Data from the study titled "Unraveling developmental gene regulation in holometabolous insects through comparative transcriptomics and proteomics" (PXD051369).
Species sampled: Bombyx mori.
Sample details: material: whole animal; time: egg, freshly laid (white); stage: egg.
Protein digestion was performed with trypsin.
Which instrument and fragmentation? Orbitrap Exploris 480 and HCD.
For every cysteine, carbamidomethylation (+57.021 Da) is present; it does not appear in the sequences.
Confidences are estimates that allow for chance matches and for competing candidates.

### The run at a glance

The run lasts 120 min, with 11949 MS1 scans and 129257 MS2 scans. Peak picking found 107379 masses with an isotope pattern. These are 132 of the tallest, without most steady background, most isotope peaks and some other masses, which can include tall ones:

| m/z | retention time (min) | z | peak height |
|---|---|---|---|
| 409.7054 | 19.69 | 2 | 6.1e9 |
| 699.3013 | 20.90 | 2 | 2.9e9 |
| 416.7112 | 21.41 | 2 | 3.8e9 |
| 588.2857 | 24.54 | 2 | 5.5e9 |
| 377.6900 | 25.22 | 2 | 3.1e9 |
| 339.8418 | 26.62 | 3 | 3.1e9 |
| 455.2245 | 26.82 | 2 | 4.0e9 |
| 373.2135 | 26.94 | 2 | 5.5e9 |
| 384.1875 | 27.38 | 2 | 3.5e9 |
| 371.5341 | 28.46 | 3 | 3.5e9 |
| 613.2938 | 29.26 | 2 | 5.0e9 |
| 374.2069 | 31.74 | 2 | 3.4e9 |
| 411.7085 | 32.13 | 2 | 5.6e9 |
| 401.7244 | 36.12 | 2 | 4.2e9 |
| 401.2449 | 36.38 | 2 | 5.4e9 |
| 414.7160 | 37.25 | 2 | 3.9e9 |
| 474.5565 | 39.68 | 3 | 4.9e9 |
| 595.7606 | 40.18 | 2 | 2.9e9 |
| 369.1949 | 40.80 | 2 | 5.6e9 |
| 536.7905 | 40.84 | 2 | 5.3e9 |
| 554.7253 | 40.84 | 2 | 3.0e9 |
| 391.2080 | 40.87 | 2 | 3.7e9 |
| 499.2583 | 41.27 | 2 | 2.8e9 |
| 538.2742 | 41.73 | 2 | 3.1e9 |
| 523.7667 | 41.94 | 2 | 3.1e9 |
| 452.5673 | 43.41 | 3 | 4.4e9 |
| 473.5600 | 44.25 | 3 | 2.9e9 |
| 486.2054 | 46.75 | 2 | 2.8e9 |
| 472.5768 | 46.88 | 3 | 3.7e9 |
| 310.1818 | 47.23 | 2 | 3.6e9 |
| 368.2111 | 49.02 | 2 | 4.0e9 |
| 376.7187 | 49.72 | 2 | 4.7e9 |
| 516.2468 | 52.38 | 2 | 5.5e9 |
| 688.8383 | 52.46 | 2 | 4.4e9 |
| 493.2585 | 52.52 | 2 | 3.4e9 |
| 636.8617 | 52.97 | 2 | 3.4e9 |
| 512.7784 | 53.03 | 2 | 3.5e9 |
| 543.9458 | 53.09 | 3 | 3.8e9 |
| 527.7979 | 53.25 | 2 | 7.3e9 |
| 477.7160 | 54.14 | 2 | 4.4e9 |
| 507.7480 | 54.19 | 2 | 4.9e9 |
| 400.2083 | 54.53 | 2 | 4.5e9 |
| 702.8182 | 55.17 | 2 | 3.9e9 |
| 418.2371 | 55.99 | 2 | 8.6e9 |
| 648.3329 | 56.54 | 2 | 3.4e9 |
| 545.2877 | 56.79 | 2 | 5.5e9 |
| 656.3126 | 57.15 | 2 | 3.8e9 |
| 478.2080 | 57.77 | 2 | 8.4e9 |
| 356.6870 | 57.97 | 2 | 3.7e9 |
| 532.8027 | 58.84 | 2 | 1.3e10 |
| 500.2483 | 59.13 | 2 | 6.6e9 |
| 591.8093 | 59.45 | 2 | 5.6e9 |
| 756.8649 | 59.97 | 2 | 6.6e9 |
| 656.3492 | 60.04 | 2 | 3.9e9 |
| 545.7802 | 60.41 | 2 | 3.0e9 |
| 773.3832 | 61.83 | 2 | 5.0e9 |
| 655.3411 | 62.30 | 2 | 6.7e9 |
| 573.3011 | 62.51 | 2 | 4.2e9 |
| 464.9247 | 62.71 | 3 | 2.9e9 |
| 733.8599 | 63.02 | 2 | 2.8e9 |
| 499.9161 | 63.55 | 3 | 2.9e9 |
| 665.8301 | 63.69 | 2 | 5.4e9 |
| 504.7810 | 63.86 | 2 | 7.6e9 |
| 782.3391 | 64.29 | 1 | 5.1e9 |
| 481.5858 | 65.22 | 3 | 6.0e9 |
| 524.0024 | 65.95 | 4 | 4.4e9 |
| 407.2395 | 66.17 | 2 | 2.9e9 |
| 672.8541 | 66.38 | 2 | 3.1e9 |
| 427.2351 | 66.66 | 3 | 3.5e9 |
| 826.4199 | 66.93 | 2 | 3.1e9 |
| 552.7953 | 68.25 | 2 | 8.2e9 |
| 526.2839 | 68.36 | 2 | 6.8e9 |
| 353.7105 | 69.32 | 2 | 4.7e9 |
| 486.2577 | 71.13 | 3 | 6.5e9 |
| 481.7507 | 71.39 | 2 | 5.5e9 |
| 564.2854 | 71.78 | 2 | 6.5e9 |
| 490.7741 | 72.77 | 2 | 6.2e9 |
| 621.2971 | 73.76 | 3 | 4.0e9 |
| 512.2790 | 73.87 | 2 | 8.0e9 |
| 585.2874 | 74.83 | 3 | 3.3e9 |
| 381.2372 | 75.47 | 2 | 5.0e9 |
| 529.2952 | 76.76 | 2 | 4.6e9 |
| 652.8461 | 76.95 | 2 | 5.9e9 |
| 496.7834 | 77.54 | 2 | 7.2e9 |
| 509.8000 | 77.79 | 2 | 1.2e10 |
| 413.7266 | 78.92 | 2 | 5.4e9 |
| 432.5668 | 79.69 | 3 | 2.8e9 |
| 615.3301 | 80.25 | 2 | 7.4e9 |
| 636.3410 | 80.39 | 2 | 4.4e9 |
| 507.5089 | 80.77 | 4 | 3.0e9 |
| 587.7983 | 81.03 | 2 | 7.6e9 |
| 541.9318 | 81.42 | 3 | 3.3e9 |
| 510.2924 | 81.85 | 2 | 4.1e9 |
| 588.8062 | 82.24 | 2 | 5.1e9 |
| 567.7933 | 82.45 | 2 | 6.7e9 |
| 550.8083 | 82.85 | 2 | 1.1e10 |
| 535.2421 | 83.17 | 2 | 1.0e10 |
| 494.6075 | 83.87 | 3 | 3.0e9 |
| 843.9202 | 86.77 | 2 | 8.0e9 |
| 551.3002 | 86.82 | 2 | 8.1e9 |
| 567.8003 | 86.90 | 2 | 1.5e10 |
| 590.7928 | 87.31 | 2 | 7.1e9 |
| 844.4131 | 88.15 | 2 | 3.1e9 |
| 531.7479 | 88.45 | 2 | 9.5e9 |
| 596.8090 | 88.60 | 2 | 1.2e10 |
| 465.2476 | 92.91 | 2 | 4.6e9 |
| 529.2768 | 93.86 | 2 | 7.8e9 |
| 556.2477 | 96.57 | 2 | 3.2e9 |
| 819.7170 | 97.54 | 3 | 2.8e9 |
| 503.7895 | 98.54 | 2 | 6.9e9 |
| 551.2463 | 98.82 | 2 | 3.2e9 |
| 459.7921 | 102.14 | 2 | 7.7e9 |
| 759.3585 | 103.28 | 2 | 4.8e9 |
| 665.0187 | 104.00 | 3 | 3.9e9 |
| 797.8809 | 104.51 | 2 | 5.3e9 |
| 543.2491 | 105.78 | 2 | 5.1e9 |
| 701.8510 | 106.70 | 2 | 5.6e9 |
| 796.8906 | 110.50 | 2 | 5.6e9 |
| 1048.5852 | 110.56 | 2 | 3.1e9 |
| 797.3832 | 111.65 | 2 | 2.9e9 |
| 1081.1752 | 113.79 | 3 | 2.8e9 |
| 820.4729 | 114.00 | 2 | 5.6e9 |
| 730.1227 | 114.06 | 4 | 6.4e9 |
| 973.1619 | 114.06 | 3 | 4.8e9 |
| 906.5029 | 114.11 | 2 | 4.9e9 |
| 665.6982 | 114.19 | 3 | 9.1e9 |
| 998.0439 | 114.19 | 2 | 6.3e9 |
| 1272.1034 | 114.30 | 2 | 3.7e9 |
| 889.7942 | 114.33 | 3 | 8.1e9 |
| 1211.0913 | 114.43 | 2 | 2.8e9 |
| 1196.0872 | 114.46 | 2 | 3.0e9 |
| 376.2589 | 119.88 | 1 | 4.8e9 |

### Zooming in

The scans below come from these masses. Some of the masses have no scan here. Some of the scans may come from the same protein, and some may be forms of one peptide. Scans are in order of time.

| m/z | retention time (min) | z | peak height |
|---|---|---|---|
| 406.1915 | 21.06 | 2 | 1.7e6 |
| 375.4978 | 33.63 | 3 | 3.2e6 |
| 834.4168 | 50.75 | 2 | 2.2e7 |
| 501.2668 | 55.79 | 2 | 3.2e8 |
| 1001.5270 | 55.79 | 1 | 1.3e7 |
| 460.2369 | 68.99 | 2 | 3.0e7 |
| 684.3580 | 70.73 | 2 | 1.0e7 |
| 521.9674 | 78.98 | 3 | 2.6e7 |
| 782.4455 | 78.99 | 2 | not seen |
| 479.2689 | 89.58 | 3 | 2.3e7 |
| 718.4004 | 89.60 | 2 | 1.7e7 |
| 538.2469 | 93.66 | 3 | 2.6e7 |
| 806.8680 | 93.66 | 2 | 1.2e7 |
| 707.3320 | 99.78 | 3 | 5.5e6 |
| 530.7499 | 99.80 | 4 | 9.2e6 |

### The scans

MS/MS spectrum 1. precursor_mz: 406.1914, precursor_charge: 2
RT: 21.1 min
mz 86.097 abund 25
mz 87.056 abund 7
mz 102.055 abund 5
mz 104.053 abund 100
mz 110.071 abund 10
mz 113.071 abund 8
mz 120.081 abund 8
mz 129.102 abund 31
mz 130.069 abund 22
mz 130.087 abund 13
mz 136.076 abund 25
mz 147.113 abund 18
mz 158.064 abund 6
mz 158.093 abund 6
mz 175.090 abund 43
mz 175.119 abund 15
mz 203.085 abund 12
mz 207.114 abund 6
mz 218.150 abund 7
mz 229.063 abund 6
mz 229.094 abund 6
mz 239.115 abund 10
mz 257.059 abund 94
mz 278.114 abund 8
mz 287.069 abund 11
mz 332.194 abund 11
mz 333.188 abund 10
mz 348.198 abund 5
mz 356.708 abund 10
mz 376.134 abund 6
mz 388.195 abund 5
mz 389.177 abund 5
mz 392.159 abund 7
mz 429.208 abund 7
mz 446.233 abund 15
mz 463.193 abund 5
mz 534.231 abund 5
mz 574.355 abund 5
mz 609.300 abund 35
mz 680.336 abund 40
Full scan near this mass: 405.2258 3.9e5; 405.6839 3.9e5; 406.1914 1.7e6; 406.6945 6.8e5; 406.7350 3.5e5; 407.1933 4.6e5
Match: MAYNNAK
ID confidence: almost certain, 99%
Competing matches: none close
Fragment matches: {"N immonium": 87.056, "M immonium": 104.053, "y1-H2O": 129.102, "y1-NH3": 130.087, "Y immonium": 136.076, "y1": 147.113, "a2": 175.090, "b2": 203.085, "y2": 218.150, "int NN": 229.094, "int YN": 278.114, "y3": 332.194, "int YNN": 392.159, "y4-NH3": 429.208, "y4": 446.233, "int AYNN": 463.193, "y5": 609.300, "y6": 680.336}

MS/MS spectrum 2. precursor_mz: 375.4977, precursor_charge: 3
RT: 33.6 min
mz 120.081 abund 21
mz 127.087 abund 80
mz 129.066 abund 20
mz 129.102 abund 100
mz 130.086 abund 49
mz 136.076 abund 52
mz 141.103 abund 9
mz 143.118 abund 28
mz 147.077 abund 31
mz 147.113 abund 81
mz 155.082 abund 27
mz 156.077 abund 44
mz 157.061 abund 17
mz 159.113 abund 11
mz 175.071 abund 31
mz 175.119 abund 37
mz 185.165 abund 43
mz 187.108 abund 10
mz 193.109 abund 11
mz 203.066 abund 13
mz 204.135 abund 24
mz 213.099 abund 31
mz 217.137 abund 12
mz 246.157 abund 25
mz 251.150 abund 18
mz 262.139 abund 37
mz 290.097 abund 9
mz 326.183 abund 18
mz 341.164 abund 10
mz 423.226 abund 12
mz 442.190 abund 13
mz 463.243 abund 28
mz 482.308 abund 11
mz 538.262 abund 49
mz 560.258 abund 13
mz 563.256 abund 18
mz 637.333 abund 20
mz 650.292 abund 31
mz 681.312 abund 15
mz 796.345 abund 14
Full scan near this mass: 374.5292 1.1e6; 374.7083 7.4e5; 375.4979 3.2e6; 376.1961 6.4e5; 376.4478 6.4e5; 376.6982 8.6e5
Match: GPSSDSMHLGH
ID confidence: almost certain, 99%
Competing matches: none close
Fragment matches: {"a2": 127.087, "b2": 155.082, "y1": 156.077, "y2": 213.099, "int SSD": 290.097, "y3": 326.183, "y6 2+": 341.164, "y8 2+": 442.190, "y4": 463.243, "y6": 681.312, "y7": 796.345}

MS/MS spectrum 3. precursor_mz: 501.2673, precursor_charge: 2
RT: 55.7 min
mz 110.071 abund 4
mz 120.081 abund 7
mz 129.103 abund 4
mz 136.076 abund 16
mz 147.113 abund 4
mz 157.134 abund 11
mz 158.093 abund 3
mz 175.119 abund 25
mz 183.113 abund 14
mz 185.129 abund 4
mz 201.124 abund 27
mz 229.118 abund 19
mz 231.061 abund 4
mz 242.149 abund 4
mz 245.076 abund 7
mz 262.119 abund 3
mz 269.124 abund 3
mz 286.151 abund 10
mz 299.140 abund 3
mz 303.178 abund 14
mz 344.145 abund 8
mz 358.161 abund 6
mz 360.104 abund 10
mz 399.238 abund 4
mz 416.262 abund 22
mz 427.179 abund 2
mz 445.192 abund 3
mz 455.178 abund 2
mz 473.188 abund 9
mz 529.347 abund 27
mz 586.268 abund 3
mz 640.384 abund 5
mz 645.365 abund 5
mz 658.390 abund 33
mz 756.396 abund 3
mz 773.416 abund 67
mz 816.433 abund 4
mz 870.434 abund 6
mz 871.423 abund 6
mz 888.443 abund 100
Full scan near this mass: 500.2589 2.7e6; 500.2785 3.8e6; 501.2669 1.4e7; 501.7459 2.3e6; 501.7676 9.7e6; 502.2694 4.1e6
Match: IDDELIQR
ID confidence: almost certain, 99%
Competing matches: none close
Fragment matches: {"y1-NH3": 158.093, "y1": 175.119, "a2": 201.124, "b2": 229.118, "int DD": 231.061, "int IQ": 242.149, "int DE": 245.076, "y2-NH3": 286.151, "y2": 303.178, "b3": 344.145, "int DEL": 358.161, "int DDE": 360.104, "y3-NH3": 399.238, "y3": 416.262, "a4": 445.192, "b4-H2O": 455.178, "b4": 473.188, "y4": 529.347, "b5": 586.268, "y5-H2O": 640.384, "y5": 658.390, "y6-NH3": 756.396, "y6": 773.416, "y7-H2O": 870.434, "y7-NH3": 871.423, "y7": 888.443}

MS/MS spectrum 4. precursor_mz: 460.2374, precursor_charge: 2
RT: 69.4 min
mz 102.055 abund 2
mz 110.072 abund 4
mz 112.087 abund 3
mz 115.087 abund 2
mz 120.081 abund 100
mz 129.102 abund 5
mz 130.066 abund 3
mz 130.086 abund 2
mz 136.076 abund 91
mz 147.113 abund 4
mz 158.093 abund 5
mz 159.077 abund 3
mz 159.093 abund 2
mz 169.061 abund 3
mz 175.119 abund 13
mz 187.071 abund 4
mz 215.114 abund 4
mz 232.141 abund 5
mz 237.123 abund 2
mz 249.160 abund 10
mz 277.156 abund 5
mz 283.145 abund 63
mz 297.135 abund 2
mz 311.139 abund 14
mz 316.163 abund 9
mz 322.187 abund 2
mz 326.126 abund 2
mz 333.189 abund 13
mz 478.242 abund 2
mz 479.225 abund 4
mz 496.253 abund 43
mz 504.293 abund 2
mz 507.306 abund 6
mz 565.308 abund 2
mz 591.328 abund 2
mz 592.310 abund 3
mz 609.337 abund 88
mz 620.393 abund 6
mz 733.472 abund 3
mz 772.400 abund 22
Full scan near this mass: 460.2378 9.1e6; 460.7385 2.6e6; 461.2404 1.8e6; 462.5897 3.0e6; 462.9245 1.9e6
Match: FYLYTGR
ID confidence: almost certain, 99%
Competing matches: none close
Fragment matches: {"R-NH3 immonium": 112.087, "F immonium": 120.081, "Y immonium": 136.076, "y1-NH3": 158.093, "int TG": 159.077, "y1": 175.119, "y2-NH3": 215.114, "y2": 232.141, "int YL-CO": 249.160, "int YL": 277.156, "a2": 283.145, "b2": 311.139, "y3-NH3": 316.163, "y3": 333.189, "y4-H2O": 478.242, "y4-NH3": 479.225, "y4": 496.253, "y5-H2O": 591.328, "y5-NH3": 592.310, "y5": 609.337, "y6": 772.400}

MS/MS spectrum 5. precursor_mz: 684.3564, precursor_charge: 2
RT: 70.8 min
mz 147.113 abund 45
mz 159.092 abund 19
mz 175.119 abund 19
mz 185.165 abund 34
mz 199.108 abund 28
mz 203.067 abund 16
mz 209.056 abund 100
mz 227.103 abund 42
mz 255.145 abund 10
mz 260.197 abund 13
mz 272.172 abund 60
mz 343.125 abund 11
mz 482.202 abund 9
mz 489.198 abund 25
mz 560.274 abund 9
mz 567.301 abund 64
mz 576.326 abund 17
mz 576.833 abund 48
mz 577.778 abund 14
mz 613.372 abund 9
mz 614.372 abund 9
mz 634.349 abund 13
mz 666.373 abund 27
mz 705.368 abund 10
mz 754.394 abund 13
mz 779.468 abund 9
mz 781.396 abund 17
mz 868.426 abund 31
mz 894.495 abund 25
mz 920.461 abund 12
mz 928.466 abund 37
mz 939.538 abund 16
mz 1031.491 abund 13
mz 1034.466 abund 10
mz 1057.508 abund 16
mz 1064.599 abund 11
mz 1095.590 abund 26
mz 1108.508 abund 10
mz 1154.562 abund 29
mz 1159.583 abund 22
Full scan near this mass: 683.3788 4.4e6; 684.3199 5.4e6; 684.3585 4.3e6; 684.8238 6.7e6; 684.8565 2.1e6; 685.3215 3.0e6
Match: SDTGIDYDKLIK
ID confidence: highly likely, 90%
Competing matches: none close
Fragment matches: {"y1": 147.113, "b2": 203.067, "y2": 260.197, "b4-H2O": 343.125, "y6": 779.468, "y7": 894.495, "y9": 1064.599, "b10": 1108.508}

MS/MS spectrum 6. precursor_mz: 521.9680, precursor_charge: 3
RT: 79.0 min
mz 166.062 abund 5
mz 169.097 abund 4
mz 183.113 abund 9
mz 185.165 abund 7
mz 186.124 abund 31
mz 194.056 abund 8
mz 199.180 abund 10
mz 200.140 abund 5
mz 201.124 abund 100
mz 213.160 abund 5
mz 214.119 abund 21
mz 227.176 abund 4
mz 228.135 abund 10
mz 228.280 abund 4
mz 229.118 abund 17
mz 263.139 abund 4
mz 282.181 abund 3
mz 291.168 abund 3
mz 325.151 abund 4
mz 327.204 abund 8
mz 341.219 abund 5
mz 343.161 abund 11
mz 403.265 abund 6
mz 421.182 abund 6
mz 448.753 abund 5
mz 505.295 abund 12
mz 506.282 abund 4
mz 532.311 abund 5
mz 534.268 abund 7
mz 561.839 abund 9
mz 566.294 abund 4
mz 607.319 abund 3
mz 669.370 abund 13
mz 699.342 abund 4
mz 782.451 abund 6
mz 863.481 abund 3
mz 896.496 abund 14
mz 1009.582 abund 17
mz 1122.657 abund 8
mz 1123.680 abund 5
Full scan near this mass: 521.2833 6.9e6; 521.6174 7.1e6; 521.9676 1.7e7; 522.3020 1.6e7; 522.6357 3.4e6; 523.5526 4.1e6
Match: DLNVILNLHEAGKK
ID confidence: almost certain, 99%
Competing matches: none close
Fragment matches: {"int VI-CO": 185.165, "int GK": 186.124, "int IL-CO": 199.180, "int LN-CO": 200.140, "a2": 201.124, "int VI": 213.160, "int NV": 214.119, "int IL": 227.176, "int LN": 228.135, "b2": 229.118, "b3-H2O": 325.151, "int LNV": 327.204, "int ILN": 341.219, "b3": 343.161, "y4": 403.265, "y8 2+": 448.753, "y9 2+": 505.295, "y5": 532.311, "y10 2+": 561.839, "y6": 669.370, "b7": 782.451, "y8": 896.496, "y9": 1009.582, "y10": 1122.657}

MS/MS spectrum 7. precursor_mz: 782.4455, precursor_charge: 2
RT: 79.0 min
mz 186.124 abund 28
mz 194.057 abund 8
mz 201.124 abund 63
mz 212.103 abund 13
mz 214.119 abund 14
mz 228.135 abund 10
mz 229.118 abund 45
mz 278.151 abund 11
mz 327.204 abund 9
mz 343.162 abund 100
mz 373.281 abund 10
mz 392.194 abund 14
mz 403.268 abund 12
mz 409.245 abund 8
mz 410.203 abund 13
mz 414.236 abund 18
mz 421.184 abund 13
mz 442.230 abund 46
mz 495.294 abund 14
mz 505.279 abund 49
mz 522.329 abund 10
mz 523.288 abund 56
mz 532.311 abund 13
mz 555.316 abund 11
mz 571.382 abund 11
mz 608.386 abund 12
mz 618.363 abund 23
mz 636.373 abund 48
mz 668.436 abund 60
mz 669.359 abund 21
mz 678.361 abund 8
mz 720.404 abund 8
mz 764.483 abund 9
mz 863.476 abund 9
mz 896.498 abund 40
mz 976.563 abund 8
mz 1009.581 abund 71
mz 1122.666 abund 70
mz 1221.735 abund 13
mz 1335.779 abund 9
The same neutral mass as scan 6, in a different charge state and at about the same time. Shared peaks include that scan's b2, b3, y4, y5, y8, y9 and y10.
Match: DLNVILNLHEAGKK
ID confidence: almost certain, 99%
Competing matches: none close
Fragment matches: {"int GK": 186.124, "a2": 201.124, "int NV": 214.119, "int LN": 228.135, "b2": 229.118, "int LNV": 327.204, "b3": 343.162, "y4": 403.268, "a4": 414.236, "b4": 442.230, "y5": 532.311, "b5": 555.316, "y8": 896.498, "y9": 1009.581, "y10": 1122.666, "y11": 1221.735, "y12": 1335.779}

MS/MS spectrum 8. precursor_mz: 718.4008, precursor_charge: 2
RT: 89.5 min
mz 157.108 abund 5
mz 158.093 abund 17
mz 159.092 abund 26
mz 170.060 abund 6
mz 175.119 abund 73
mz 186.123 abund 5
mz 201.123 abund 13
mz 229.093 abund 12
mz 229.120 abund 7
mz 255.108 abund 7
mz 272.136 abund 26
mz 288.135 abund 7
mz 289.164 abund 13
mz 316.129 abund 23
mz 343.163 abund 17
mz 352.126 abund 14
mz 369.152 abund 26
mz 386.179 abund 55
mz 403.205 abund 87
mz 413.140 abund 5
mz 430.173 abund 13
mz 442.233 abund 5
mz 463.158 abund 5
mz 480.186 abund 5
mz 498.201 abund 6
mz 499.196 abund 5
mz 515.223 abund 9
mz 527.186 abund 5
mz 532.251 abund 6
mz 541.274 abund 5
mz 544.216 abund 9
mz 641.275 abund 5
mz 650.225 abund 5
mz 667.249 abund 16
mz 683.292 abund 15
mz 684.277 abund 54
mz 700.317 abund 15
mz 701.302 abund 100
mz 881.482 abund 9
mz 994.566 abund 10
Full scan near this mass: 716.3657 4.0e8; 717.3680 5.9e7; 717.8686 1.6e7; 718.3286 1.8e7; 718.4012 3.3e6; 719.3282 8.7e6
Compared with scan 7, this peptide measures about 128.09 Da lighter. Shared peaks include scan 7's b2, b3 and b4. Shifted by that mass: scan 7's y9 to 881.482 (y8 here), y10 to 994.566 (y9 here).
Match: DLNVILNLHEAGK
ID confidence: highly likely, 90%
Competing matches: none close
Fragment matches: {"y2-H2O": 186.123, "a2": 201.123, "b2": 229.120, "b3": 343.163, "b4": 442.233, "y5": 541.274, "y8": 881.482, "y9": 994.566}

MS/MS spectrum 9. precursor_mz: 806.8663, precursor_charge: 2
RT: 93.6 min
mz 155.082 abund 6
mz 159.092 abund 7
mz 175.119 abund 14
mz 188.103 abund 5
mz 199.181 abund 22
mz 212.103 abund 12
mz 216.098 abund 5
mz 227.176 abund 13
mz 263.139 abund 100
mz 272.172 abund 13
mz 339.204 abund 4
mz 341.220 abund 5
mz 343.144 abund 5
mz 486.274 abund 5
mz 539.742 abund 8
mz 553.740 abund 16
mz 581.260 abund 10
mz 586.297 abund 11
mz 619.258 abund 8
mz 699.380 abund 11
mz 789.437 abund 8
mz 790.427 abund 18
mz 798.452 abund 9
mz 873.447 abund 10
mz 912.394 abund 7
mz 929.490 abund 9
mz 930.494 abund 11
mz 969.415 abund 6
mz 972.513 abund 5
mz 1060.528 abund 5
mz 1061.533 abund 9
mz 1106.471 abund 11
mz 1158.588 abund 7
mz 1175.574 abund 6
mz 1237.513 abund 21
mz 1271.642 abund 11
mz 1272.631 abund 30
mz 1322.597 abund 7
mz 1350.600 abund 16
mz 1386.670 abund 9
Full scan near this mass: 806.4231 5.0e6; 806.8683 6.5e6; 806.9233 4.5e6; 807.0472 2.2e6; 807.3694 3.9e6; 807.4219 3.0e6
Match: GPSSDSMHLGHMIPF
ID confidence: highly likely, 90%
Competing matches: none close
Fragment matches: {"b2": 155.082, "y2": 263.139, "b11 2+": 553.740, "b12 2+": 619.258, "b9": 912.394, "b10": 969.415, "b11": 1106.471, "b12": 1237.513, "a13": 1322.597, "b13": 1350.600}

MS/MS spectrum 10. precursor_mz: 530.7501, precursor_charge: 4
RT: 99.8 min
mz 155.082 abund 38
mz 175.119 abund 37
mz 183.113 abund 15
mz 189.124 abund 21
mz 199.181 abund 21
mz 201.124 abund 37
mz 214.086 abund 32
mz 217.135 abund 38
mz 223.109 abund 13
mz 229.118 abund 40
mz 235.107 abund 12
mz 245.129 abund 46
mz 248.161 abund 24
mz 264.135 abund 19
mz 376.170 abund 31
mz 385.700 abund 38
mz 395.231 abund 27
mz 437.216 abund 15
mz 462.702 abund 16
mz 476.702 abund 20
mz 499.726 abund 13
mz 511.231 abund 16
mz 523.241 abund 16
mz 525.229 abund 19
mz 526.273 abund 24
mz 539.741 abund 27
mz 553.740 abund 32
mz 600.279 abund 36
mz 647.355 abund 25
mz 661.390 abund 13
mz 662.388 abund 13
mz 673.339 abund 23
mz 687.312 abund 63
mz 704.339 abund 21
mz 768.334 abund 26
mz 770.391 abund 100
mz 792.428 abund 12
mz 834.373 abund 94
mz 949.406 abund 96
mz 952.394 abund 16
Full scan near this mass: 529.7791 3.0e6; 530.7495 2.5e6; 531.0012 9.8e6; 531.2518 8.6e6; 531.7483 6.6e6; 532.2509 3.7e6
Against scan 9, this peptide measures about 507.25 Da heavier. The peaks in common include that scan's b2 and b11 2+. Moved by the same mass: scan 9's y2 to 770.391 (y6 here).
Match: GPSSDSMHLGHMIPFMFTK
ID confidence: highly likely, 90%
Competing matches: none close
Fragment matches: {"b2": 155.082, "y2": 248.161, "int PFM": 376.170, "y6 2+": 385.700, "y3": 395.231, "int PFMF": 523.241, "y4": 526.273, "b11 2+": 553.740, "y5": 673.339, "y6": 770.391}
Probable second peptide in the scan: IDFSYFDR [z=2] - y1 175.119, b2 229.118, y3 437.216, y4 600.279, y5 687.312, y7 949.406

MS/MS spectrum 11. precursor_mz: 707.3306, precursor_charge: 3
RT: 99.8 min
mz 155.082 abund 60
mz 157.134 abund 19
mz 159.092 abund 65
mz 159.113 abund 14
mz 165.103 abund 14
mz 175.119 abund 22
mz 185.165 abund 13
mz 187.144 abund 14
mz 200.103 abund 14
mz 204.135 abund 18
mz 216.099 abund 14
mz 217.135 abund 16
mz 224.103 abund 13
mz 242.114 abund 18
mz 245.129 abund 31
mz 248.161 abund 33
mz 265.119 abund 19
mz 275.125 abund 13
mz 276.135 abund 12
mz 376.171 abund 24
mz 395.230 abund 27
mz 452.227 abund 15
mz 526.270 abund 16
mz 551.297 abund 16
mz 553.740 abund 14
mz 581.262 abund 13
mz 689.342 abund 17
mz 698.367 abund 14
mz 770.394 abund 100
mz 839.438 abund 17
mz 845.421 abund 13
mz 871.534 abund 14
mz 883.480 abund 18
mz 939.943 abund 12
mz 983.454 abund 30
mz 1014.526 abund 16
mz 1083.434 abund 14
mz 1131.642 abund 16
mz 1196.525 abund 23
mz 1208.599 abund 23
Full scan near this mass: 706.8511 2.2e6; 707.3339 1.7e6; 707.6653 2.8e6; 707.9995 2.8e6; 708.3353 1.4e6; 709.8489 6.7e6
Same neutral mass as scan 10, in a different charge state and at about the same time. Shared peaks include scan 10's b2, b11 2+, y2, y3, y4 and y6.
Match: GPSSDSMHLGHMIPFMFTK
ID confidence: almost certain, 99%
Competing matches: none close
Fragment matches: {"b2": 155.082, "int PF-CO": 217.135, "b3-H2O": 224.103, "b3": 242.114, "int PF": 245.129, "y2": 248.161, "int PFM": 376.171, "y3": 395.230, "y4": 526.270, "b11 2+": 553.740, "y6": 770.394, "y7": 883.480, "y16 2+": 939.943, "y17 2+": 983.454, "y8": 1014.526, "y10": 1208.599}

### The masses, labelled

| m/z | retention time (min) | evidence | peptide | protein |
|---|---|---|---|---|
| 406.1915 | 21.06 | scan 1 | MAYNNAK | Tryptophan--tRNA ligase, cytoplasmic (A0A8R1WEP8) |
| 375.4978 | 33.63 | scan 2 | GPSSDSMHLGH | Tryptophan--tRNA ligase, cytoplasmic (A0A8R1WEP8) |
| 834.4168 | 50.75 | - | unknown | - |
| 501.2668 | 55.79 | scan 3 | IDDELIQR | Tryptophan--tRNA ligase, cytoplasmic (A0A8R1WEP8) |
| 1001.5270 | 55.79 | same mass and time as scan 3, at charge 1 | IDDELIQR | Tryptophan--tRNA ligase, cytoplasmic (A0A8R1WEP8) |
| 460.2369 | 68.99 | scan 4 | FYLYTGR | Tryptophan--tRNA ligase, cytoplasmic (A0A8R1WEP8) |
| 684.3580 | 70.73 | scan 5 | SDTGIDYDKLIK | Tryptophan--tRNA ligase, cytoplasmic (A0A8R1WEP8) |
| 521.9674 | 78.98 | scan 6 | DLNVILNLHEAGKK | Tryptophan--tRNA ligase, cytoplasmic (A0A8R1WEP8) |
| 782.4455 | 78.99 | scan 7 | DLNVILNLHEAGKK | Tryptophan--tRNA ligase, cytoplasmic (A0A8R1WEP8) |
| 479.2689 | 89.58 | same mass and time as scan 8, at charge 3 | DLNVILNLHEAGK | Tryptophan--tRNA ligase, cytoplasmic (A0A8R1WEP8) |
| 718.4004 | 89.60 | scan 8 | DLNVILNLHEAGK | Tryptophan--tRNA ligase, cytoplasmic (A0A8R1WEP8) |
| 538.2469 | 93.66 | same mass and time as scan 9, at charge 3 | GPSSDSMHLGHMIPF | Tryptophan--tRNA ligase, cytoplasmic (A0A8R1WEP8) |
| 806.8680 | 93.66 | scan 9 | GPSSDSMHLGHMIPF | Tryptophan--tRNA ligase, cytoplasmic (A0A8R1WEP8) |
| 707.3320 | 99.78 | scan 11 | GPSSDSMHLGHMIPFMFTK | Tryptophan--tRNA ligase, cytoplasmic (A0A8R1WEP8) |
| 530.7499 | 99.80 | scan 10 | GPSSDSMHLGHMIPFMFTK | Tryptophan--tRNA ligase, cytoplasmic (A0A8R1WEP8) |

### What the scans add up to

- Scans 1, 2, 3, 4, 5, 6, 7, 8, 9, 10 and 11: 9 peptides of Tryptophan--tRNA ligase, cytoplasmic (A0A8R1WEP8). These scans cover residues 27-38, 45-52, 75-114 and 147-153 of its 400 residues.